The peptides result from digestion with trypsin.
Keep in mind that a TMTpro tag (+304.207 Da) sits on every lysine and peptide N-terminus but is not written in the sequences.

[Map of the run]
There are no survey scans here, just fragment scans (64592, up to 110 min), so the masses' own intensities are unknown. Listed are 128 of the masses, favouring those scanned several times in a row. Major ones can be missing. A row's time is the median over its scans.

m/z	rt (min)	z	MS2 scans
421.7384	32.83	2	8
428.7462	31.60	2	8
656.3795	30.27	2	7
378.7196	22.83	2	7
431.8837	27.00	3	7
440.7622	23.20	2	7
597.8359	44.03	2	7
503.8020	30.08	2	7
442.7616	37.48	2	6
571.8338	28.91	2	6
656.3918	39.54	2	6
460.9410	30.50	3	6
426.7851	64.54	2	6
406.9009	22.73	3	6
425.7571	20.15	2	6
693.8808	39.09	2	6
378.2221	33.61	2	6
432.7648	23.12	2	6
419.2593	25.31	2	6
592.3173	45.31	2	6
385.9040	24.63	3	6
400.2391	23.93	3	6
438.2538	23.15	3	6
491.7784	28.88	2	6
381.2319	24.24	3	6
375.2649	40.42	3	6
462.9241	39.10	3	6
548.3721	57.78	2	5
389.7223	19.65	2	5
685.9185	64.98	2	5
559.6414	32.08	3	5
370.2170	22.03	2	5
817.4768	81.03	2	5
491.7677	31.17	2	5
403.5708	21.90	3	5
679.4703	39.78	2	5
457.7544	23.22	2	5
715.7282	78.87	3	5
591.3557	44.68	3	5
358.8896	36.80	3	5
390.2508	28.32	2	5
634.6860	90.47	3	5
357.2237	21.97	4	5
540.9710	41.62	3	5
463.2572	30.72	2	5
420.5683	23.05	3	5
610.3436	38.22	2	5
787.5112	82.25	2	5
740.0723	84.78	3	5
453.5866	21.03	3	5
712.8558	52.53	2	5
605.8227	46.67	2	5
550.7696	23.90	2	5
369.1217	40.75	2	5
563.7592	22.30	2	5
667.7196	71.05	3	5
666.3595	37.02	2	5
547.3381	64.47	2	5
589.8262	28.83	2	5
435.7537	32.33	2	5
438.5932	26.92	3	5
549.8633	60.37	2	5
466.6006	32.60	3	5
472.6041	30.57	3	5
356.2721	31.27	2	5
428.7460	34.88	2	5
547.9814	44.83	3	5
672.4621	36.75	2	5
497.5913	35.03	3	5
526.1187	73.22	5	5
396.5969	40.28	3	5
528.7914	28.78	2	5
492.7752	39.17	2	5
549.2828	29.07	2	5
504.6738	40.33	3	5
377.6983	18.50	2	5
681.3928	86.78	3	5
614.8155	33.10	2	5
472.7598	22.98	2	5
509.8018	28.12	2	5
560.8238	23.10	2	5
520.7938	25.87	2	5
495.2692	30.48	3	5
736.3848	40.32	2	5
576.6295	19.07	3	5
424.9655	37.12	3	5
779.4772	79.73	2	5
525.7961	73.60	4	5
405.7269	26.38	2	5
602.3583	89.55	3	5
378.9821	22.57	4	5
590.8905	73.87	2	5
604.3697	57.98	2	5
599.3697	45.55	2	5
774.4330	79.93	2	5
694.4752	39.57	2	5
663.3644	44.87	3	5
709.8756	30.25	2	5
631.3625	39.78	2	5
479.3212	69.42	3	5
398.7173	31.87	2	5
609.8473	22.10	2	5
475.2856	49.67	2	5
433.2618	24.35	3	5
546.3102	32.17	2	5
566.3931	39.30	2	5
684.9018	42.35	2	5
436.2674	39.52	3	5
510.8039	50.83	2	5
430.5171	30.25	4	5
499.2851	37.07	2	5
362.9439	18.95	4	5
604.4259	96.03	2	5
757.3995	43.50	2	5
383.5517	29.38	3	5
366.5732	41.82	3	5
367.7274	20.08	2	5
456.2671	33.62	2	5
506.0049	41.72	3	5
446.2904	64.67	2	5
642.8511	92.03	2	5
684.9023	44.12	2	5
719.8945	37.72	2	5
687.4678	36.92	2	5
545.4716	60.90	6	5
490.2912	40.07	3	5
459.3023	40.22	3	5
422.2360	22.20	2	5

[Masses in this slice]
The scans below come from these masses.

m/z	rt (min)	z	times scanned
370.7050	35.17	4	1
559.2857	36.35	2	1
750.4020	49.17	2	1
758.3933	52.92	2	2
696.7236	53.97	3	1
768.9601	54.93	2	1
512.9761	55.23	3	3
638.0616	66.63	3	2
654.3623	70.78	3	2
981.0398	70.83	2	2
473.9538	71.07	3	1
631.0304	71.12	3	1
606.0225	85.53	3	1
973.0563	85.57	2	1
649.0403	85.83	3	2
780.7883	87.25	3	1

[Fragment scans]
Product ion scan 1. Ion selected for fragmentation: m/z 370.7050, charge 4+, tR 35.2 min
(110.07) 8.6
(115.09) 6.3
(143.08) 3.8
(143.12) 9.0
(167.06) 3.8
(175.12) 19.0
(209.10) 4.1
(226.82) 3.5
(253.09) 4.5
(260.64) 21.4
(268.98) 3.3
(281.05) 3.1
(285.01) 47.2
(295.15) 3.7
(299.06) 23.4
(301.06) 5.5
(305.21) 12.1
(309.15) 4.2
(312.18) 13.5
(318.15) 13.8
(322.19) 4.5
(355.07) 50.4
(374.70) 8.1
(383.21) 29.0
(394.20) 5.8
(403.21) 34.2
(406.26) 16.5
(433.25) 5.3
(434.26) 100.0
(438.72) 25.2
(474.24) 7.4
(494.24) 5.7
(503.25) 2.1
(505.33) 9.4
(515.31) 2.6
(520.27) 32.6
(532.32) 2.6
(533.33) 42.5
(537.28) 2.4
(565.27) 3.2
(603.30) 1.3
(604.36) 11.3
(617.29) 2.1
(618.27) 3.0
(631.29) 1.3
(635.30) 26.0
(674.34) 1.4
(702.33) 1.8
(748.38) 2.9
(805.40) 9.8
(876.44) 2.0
Putative peptide: EVAAGLDHAHR
Probability: 99%
Fragment ions:
434.26 b1
533.33 b2
403.21 y7^2
520.27 y4
383.21 y3
635.30 y5
438.72 y8^2
260.64 y4^2
175.12 y1
406.26 a1
318.15 y5^2
312.18 y2
305.21 intact tag
604.36 b3
805.40 y7
505.33 a2
110.07 imm H
374.70 y6^2
474.24 y9^2
115.09 internal-AA-CO
394.20 y7-H2O^2
253.09 internal-DH
309.15 y5-H2O^2
209.10 internal-HA
143.08 internal-AA
295.15 y2-NH3
618.27 y5-NH3
748.38 y6
515.31 b2-H2O
503.25 y4-NH3
617.29 y5-H2O
876.44 y8

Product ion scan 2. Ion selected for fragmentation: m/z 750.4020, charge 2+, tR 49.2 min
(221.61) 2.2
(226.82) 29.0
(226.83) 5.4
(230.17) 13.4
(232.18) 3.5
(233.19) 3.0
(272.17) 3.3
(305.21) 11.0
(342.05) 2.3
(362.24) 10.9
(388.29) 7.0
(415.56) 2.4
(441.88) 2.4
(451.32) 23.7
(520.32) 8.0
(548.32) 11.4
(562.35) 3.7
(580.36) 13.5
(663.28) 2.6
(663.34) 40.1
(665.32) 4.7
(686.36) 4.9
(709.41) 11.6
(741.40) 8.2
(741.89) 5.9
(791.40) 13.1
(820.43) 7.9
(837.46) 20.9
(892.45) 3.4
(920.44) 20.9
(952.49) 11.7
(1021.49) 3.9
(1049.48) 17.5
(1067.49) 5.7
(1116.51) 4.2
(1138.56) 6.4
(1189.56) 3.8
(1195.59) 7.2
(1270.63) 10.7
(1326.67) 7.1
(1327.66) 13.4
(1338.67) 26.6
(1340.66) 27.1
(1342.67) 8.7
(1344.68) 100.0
Putative peptide: GWDQEEK
Probability: 99%
Fragment ions:
663.34 b3
451.32 y1
920.44 b5
837.46 y4
1049.48 b6
580.36 y2
791.40 b4
952.49 y5
709.41 y3
548.32 b2
305.21 intact tag
362.24 b1
741.40 p-H2O^2
520.32 a2
820.43 y4-NH3
1138.56 y6
741.89 p-NH3^2
1021.49 a6
562.35 y2-H2O
892.45 a5

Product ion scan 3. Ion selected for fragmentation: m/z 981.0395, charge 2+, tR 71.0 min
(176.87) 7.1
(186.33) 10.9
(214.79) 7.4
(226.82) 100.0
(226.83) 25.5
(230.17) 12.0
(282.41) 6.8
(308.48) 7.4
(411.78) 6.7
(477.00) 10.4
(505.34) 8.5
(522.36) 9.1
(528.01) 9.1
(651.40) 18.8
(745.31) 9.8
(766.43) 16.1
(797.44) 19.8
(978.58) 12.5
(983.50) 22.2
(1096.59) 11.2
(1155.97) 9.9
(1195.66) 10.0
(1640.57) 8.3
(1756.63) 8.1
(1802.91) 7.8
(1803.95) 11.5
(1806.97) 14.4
Putative peptide: SLYEADLVDEAK
Probability: 99%
Fragment ions:
983.50 b6
797.44 b4
651.40 y3
766.43 y4
978.58 y6
1096.59 b7
1195.66 b8
522.36 y2
505.34 b2

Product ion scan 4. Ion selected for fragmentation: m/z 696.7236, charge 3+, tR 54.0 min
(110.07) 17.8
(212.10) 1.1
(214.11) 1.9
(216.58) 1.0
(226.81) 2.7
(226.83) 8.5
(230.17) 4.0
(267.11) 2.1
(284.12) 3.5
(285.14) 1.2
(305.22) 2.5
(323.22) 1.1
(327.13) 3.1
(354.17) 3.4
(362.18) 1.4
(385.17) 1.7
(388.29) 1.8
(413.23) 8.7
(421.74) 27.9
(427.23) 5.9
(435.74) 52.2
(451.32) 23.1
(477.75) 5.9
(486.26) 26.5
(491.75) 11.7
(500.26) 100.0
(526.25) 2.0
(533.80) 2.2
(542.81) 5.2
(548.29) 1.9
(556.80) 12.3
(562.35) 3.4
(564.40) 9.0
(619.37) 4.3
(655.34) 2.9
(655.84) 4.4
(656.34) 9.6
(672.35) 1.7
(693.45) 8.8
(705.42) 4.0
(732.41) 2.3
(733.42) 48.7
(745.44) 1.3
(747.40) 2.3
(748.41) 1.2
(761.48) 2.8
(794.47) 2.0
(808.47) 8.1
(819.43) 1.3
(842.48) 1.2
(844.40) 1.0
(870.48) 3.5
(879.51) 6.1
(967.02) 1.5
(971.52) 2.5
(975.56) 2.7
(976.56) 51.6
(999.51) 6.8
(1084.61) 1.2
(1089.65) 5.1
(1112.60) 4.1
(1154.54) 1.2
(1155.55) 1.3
Putative peptide: GVTGNHEIPADELK
Probability: 99%
Fragment ions:
500.26 b7^2
435.74 b6^2
976.56 y6
733.42 b5
451.32 y1
110.07 imm H
556.80 b8^2
491.75 b7-NH3^2
564.40 y2
693.45 y3
808.47 y4
999.51 b7
879.51 y5
427.23 b6-NH3^2
1089.65 y7
619.37 b4
1112.60 b8
705.42 a5
284.12 internal-PAD
870.48 b6
562.35 b3
971.52 a7
305.22 intact tag
267.11 internal-HE
526.25 internal-PADEL
548.29 b8-NH3^2
842.48 a6
1084.61 a8

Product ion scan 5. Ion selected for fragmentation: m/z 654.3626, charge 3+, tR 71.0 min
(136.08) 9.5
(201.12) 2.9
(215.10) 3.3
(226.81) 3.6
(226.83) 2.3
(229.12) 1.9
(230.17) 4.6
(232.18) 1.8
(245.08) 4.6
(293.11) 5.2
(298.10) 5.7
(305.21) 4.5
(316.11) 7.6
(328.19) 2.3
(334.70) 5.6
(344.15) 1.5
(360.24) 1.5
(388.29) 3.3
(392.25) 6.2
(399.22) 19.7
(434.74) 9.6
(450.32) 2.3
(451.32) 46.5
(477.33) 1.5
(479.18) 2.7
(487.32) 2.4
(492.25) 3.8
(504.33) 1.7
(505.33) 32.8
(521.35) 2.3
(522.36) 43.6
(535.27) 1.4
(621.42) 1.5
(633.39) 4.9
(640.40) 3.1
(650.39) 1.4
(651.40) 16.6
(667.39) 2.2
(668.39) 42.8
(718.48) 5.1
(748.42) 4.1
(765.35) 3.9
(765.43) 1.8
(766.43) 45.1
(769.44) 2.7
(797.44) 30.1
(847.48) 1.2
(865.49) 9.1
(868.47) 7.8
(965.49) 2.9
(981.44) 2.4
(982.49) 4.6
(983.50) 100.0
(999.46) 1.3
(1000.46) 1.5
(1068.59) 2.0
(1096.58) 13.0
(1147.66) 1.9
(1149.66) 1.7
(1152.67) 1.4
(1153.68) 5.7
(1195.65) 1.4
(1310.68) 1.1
The same neutral mass as scan 3, in a different charge state and at about the same time. Shared peaks include scan 3's b2, b4, b6, b7, b8, y2, y3 and y4.
Putative peptide: SLYEADLVDEAK
Probability: 99%
Fragment ions:
983.50 b6
451.32 y1
766.43 y4
522.36 y2
668.39 b3
505.33 b2
797.44 b4
399.22 internal-ADLV
651.40 y3
1096.58 b7
136.08 imm Y
865.49 y5
868.47 b5
316.11 internal-EAD
392.25 b1
298.10 internal-EAD-H2O
293.11 internal-YE
633.39 y3-H2O
245.08 internal-DE
305.21 intact tag
748.42 y4-H2O
215.10 internal-VD
640.40 a3
965.49 b6-H2O
201.12 internal-DL-CO
479.18 internal-YEAD
769.44 a4
487.32 b2-H2O
328.19 internal-DLV
1068.59 a7
229.12 internal-DL
344.15 internal-VDE
477.33 a2
1195.65 b8
847.48 y5-H2O
1310.68 b9

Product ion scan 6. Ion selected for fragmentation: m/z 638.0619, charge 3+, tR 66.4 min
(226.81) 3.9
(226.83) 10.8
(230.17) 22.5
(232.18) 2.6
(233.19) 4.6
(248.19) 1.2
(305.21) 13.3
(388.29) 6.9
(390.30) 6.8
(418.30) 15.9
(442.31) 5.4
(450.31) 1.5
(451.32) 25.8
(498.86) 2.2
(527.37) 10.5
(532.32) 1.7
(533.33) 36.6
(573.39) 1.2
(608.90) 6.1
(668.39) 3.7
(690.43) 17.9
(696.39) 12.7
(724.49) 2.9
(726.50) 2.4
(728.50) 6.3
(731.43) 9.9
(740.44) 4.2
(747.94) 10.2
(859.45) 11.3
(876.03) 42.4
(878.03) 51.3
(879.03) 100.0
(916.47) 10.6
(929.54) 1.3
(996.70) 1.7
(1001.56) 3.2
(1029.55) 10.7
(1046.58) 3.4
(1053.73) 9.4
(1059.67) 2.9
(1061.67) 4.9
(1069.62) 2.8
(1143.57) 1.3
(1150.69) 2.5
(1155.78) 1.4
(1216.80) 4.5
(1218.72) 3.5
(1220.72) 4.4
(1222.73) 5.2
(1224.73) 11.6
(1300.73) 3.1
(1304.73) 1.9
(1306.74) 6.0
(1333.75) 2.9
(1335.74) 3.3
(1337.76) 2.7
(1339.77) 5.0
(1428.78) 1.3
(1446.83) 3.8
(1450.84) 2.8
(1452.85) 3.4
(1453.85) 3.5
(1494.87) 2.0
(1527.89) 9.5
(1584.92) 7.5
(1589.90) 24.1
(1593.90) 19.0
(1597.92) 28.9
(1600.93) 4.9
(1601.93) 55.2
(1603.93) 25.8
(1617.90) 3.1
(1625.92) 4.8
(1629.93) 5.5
Putative peptide: LDYYGLKK
Probability: 99%
Fragment ions:
533.33 b2
451.32 y1
690.43 y6^2
418.30 b1
305.21 intact tag
696.39 b3
859.45 b4
1029.55 b6
916.47 b5
527.37 y4^2
747.94 y7^2
731.43 b7^2
1053.73 y4
390.30 a1
608.90 y5^2
442.31 y2^2
1216.80 y5
668.39 a3
1001.56 a6
498.86 y3^2
1494.87 y7
996.70 y3

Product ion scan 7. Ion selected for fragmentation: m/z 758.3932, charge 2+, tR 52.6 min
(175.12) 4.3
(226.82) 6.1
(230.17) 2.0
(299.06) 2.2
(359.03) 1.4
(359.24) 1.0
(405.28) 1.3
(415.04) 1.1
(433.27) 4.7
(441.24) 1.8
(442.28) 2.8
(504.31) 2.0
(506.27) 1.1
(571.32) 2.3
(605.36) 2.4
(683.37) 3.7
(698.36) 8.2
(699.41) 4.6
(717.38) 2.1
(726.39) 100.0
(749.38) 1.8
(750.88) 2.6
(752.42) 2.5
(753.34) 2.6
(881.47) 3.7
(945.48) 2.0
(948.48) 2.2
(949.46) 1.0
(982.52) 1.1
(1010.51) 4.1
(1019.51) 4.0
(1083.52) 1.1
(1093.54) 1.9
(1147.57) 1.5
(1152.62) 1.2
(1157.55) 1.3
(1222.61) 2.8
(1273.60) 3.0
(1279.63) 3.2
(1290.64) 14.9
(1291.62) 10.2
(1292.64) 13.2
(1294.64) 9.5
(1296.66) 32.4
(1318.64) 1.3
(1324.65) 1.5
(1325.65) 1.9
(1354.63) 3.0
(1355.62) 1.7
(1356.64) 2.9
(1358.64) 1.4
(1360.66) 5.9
Putative peptide: QATFEEM(+15.99)IAR
Probability: 90%
Fragment ions:
726.39 p-CH4SO^2
433.27 b1
175.12 y1
1010.51 b6
1019.51 y9-CH4SO
881.47 b5
442.28 y4-CH4SO
752.42 b4
605.36 b3
571.32 y5-CH4SO
948.48 y8-CH4SO
504.31 b2
1325.65 b9-NH3+i
749.38 p-H2O^2
1324.65 b9-NH3
1157.55 b7
405.28 a1
506.27 y4
982.52 a6
1083.52 y9
359.24 y3

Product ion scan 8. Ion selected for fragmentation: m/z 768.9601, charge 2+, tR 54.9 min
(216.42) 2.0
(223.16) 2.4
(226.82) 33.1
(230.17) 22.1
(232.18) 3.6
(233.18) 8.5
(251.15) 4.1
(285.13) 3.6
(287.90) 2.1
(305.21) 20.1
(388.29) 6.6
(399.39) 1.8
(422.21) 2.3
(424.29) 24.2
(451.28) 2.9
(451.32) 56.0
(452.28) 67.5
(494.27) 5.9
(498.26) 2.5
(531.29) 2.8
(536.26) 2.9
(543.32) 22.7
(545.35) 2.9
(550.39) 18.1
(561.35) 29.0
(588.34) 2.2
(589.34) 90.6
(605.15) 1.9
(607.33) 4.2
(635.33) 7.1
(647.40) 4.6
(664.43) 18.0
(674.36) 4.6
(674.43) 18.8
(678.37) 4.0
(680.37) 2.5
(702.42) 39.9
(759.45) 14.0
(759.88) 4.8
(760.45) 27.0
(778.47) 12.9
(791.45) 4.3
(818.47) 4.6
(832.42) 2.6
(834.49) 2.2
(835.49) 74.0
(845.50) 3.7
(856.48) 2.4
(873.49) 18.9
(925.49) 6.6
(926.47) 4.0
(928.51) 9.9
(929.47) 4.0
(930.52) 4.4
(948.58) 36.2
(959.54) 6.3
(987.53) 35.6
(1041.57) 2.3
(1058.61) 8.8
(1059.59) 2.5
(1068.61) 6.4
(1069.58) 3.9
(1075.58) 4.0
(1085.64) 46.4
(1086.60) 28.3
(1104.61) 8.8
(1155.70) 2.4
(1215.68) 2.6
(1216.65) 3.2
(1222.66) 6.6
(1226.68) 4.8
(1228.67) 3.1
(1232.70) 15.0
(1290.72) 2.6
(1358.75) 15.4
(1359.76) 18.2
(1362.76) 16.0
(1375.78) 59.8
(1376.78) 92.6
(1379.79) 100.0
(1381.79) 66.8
Putative peptide: FHLGNNVK
Probability: 99%
Fragment ions:
589.34 b2
835.49 y5
452.28 b1
451.32 y1
1085.64 y7
702.42 b3
948.58 y6
987.53 b6
561.35 a2
1086.60 b7
760.45 p-NH3^2
424.29 a1
543.32 y7^2
305.21 intact tag
873.49 b5
674.43 a3
550.39 y2
664.43 y3
759.45 b4
778.47 y4
1058.61 a7
959.54 a6
494.27 b6^2
647.40 y3-NH3
818.47 y5-NH3
251.15 internal-HL
1069.58 b7-NH3
845.50 a5
223.16 internal-HL-CO
422.21 internal-HLGN

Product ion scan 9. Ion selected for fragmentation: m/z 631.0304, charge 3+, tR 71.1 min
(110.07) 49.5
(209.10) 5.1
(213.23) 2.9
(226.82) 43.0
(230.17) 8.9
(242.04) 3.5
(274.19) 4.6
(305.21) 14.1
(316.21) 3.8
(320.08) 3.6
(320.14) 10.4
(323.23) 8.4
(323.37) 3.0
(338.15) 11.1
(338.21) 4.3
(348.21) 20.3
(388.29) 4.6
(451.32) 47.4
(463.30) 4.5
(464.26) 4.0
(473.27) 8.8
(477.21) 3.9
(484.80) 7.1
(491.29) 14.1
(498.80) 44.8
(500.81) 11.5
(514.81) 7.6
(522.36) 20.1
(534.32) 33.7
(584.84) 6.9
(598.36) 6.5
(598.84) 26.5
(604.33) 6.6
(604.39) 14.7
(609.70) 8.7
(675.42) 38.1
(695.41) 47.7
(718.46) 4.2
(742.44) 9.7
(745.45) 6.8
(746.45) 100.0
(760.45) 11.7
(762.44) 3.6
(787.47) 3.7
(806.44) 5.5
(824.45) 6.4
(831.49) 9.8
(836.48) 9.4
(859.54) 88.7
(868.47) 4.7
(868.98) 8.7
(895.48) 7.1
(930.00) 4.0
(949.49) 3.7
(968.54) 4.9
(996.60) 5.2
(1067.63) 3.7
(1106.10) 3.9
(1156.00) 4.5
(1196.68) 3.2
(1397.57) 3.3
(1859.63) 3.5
Putative peptide: WLAAIHAEPM(+15.99)K
Probability: 99%
Fragment ions:
746.45 b4
859.54 b5
110.07 imm H
695.41 y3
451.32 y1
498.80 b6^2
675.42 b3
534.32 b7^2
598.84 b8^2
348.21 y3^2
491.29 b1
305.21 intact tag
760.45 y4-CH4SO
338.15 internal-HAE
320.14 internal-HAE-H2O
831.49 y5-CH4SO
609.70 p-CH4SO^3
895.48 y5
598.36 y2
824.45 y4
806.44 y4-H2O
996.60 b6
209.10 internal-HA
968.54 y6-CH4SO
463.30 a1
316.21 y3-CH4SO^2
1067.63 b7
1196.68 b8

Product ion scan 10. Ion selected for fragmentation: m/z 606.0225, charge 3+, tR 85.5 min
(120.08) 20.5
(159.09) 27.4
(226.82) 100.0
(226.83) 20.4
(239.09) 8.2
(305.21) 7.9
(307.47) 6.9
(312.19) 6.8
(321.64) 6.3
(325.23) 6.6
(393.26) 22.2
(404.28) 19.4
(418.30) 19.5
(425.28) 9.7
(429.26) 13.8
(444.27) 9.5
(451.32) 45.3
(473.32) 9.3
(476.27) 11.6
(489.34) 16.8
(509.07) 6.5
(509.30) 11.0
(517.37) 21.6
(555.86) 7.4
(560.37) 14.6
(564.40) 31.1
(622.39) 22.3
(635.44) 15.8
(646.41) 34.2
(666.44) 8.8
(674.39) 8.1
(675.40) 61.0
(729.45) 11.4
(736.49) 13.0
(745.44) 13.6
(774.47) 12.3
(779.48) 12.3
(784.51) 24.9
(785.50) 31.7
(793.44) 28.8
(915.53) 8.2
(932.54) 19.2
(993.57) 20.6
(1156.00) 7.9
Putative peptide: VLEM(+15.99)WTTALK
Probability: 99%
Fragment ions:
451.32 y1
646.41 b3
564.40 y2
793.44 b4
159.09 imm W
517.37 b2
404.28 b1
635.44 y3
736.49 y4
729.45 b4-CH4SO
915.53 b5-CH4SO
305.21 intact tag

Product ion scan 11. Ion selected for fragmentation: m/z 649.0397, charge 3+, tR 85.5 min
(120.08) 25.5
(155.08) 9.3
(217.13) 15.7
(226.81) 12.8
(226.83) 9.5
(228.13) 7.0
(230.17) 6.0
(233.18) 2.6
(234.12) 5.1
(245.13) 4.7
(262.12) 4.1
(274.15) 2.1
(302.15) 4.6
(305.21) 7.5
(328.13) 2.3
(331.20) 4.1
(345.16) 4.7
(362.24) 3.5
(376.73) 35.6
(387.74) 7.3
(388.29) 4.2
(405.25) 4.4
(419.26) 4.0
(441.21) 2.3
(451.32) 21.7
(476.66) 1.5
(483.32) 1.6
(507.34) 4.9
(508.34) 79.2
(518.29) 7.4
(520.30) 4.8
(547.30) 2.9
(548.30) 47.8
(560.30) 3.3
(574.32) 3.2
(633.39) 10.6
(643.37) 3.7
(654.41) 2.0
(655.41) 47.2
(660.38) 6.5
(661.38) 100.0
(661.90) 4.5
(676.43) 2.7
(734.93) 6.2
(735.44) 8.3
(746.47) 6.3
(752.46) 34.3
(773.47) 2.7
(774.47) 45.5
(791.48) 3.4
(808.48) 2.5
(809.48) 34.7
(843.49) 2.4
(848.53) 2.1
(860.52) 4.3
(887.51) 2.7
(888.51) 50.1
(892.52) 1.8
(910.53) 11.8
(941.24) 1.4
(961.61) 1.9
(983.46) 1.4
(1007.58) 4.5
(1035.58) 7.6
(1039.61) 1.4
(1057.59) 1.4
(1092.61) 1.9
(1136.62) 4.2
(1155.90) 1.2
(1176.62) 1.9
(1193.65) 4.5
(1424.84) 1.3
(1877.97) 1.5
Putative peptide: GGELLNFTGPFGK
Probability: 80%
Next best: GGELINFTGPFGK 20%
Fragment ions for the leading candidate:
661.38 b4
508.34 y2
888.51 b6
548.30 b3
655.41 y3
774.47 b5
376.73 y4^2
809.48 y5
752.46 y4
120.08 imm F
451.32 y1
217.13 internal-PF-CO
910.53 y6
633.39 a4
155.08 internal-GP
735.44 y4-NH3
1035.58 b7
305.21 intact tag
228.13 internal-LN
746.47 a5
234.12 internal-NF-CO
520.30 a3
245.13 internal-PF
302.15 internal-GPF
1007.58 a7
1193.65 b9
405.25 y5^2
860.52 a6
1136.62 b8
262.12 internal-NF
419.26 b2
362.24 b1
1176.62 b9-NH3
892.52 y6-H2O
1057.59 y7

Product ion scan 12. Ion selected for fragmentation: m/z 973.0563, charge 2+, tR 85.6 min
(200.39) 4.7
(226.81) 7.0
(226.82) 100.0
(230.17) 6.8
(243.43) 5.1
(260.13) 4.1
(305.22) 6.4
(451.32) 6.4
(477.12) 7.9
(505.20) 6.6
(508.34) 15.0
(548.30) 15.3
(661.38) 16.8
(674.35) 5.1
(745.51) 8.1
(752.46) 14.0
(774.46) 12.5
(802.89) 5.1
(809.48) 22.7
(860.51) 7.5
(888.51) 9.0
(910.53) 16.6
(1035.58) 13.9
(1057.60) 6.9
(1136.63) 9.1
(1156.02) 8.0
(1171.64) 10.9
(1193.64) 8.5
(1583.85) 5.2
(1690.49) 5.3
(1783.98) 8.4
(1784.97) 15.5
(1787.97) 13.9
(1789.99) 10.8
Putative peptide: GGELLNFTGPFGK
Probability: 80%
Next best: GGELINFTGPFGK 20%
Fragment ions for the leading candidate:
809.48 y5
661.38 b4
910.53 y6
548.30 b3
508.34 y2
752.46 y4
1035.58 b7
774.46 b5
1171.64 y8
1136.63 b8
888.51 b6
1193.64 b9
860.51 a6
1057.60 y7
305.22 intact tag
451.32 y1
1583.85 y12

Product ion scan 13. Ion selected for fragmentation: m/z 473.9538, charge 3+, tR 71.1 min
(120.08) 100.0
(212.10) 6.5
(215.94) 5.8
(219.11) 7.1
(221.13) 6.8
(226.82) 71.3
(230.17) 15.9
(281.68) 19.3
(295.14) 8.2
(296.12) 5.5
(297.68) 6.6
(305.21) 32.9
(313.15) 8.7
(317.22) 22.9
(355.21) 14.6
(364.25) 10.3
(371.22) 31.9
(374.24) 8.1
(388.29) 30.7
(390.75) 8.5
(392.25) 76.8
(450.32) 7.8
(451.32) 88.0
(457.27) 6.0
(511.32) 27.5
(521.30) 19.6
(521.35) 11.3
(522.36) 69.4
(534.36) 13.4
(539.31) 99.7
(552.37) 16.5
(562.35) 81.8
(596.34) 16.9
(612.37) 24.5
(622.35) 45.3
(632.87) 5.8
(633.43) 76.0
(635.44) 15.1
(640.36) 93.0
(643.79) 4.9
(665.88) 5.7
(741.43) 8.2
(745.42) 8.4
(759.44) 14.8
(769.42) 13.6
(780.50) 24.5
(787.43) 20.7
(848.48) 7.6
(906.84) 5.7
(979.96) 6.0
Putative peptide: SFTFVT(-18.01)K
Probability: 80%
Fragment ions:
120.08 imm F
539.31 b2
640.36 b3
451.32 y1
392.25 b1
633.43 y3
622.35 b3-H2O
305.21 intact tag
511.32 a2
780.50 y4
612.37 a3
317.22 y3^2
787.43 b4
521.30 b2-H2O
759.44 a4
769.42 b4-H2O
534.36 y2
364.25 a1
390.75 y4^2

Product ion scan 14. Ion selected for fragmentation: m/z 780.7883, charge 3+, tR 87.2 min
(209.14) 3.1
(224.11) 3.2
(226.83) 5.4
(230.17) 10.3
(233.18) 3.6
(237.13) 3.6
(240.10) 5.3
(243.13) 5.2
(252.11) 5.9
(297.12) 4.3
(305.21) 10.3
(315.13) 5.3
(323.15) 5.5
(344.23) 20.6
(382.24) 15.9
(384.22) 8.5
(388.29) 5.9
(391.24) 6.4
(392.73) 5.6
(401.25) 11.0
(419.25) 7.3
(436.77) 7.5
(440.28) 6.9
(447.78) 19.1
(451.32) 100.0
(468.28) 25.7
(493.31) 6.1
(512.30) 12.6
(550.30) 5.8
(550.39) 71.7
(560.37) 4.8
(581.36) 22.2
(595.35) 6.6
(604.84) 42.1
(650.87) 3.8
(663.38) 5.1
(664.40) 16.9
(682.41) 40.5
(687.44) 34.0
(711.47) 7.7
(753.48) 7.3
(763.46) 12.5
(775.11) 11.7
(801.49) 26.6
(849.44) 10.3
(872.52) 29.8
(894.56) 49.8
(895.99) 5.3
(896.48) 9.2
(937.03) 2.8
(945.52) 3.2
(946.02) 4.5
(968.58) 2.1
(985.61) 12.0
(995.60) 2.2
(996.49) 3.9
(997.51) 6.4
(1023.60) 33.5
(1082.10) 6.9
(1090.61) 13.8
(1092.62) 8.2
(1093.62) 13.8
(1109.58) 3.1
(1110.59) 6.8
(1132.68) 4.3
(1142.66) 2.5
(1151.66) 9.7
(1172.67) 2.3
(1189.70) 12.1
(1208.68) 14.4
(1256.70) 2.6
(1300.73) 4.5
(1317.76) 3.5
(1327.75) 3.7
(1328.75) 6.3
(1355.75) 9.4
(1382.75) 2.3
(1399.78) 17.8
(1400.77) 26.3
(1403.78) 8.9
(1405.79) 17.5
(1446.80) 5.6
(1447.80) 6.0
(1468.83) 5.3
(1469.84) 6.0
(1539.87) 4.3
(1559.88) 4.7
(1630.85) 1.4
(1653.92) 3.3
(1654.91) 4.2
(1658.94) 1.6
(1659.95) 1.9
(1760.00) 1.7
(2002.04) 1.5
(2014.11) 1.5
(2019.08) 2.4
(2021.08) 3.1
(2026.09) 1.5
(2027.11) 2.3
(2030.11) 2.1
Putative peptide: YLTVIEQGFLANHVK
Probability: 99%
Fragment ions:
451.32 y1
550.39 y2
894.56 b5
682.41 b3
687.44 y3
1023.60 b6
872.52 y5
801.49 y4
468.28 b1
581.36 b2
344.23 y3^2
664.40 b3-H2O
1208.68 b8
763.46 b4-H2O
1189.70 y8
985.61 y6
775.11 p-NH3^3
401.25 y4^2
305.21 intact tag
1151.66 b7
1355.75 b9
896.48 b13^2+i
436.77 y5^2
440.28 a1
595.35 y8^2
493.31 y6^2
1447.80 y10+i
1469.84 b10+i
252.11 internal-NH
392.73 y4-NH3^2
1446.80 y10
323.15 internal-ANH
1468.83 b10
315.13 internal-EQG
895.99 b13^2
243.13 internal-IE
1559.88 y11
1300.73 y9-NH3
946.02 b14^2+i
1132.68 y7
1539.87 b11
297.12 internal-EQG-H2O
1654.91 b12+i
650.87 y9-NH3^2
1327.75 a9
237.13 internal-HV
1317.76 y9
1653.92 b12
224.11 internal-NH-CO
945.52 b14^2
209.14 internal-HV-CO
1172.67 y8-NH3
995.60 a6
968.58 y6-NH3
1659.95 y12+i
1760.00 y13
1658.94 y12

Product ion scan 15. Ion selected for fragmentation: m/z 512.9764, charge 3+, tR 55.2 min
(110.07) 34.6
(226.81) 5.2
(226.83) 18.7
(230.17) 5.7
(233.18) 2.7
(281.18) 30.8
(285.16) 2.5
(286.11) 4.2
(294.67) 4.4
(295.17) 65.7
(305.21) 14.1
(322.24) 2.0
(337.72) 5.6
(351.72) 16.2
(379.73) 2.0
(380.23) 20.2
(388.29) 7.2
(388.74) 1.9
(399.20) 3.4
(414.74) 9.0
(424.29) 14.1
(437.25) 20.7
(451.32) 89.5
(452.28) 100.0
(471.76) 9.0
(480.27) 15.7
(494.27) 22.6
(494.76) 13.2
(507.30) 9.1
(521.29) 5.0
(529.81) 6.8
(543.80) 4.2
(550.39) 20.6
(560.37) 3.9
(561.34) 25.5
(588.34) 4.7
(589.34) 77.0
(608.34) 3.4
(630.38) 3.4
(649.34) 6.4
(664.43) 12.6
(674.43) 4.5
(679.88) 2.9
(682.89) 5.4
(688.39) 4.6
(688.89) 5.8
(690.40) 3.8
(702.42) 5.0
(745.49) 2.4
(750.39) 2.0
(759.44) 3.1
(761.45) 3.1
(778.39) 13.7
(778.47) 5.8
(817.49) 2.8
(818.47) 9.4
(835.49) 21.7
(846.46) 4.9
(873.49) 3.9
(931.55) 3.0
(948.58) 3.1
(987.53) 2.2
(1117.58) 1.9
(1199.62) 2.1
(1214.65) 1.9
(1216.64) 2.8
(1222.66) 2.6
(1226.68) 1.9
Same neutral mass as scan 8, at another charge and at about the same time. Recurring here: that scan's b6, b6^2, y1, y2, y3, y4, y5 and y6.
Putative peptide: FHLGNNVK
Probability: 99%
Fragment ions:
452.28 b1
451.32 y1
589.34 b2
295.17 b2^2
110.07 imm H
561.34 a2
494.27 b6^2
835.49 y5
437.25 b5^2
550.39 y2
380.23 b4^2
351.72 b3^2
424.29 a1
305.21 intact tag
664.43 y3
818.47 y5-NH3
507.30 p-NH3^3
778.47 y4
702.42 b3
674.43 a3
543.80 b7^2
286.11 internal-GNN
873.49 b5
399.20 internal-LGNN
759.44 b4
948.58 y6
761.45 y4-NH3
931.55 y6-NH3
285.16 internal-LGN
987.53 b6

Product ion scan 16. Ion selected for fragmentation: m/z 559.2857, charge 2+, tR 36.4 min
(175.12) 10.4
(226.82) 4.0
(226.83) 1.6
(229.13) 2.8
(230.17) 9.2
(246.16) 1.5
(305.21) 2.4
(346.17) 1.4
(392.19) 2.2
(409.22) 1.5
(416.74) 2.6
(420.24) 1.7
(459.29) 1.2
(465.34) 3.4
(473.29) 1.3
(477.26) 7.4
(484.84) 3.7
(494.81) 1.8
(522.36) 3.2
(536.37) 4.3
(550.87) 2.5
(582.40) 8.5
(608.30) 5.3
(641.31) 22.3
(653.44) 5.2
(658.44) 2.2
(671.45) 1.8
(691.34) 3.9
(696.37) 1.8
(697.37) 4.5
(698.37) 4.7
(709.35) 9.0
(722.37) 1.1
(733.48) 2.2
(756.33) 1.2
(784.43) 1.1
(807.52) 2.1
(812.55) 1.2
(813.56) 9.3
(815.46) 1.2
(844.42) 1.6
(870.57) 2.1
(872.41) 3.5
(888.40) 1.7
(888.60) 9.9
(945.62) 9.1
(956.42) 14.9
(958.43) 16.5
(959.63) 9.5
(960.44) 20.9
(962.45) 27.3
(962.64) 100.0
Putative peptide: GDMTYAR
Probability: 99%
Fragment ions:
641.31 y5
175.12 y1
709.35 b4
477.26 b2
608.30 b3
691.34 b4-H2O
872.41 b5
229.13 y2-NH3
305.21 intact tag
392.19 y3-NH3
844.42 a5
246.16 y2
409.22 y3
756.33 y6

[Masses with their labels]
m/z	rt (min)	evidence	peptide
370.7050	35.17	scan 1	EVAAGLDHAHR
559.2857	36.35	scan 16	GDMTYAR
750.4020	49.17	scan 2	GWDQEEK
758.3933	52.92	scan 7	QATFEEM(+15.99)IAR
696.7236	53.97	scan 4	GVTGNHEIPADELK
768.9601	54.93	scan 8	FHLGNNVK
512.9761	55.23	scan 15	FHLGNNVK
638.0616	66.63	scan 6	LDYYGLKK
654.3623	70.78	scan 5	SLYEADLVDEAK
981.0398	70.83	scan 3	SLYEADLVDEAK
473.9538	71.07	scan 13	SFTFVT(-18.01)K (uncertain)
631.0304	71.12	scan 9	WLAAIHAEPM(+15.99)K
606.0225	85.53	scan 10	VLEM(+15.99)WTTALK
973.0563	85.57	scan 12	GGELLNFTGPFGK (I or L uncertain)
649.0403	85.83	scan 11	GGELLNFTGPFGK (I or L uncertain)
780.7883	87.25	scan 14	YLTVIEQGFLANHVK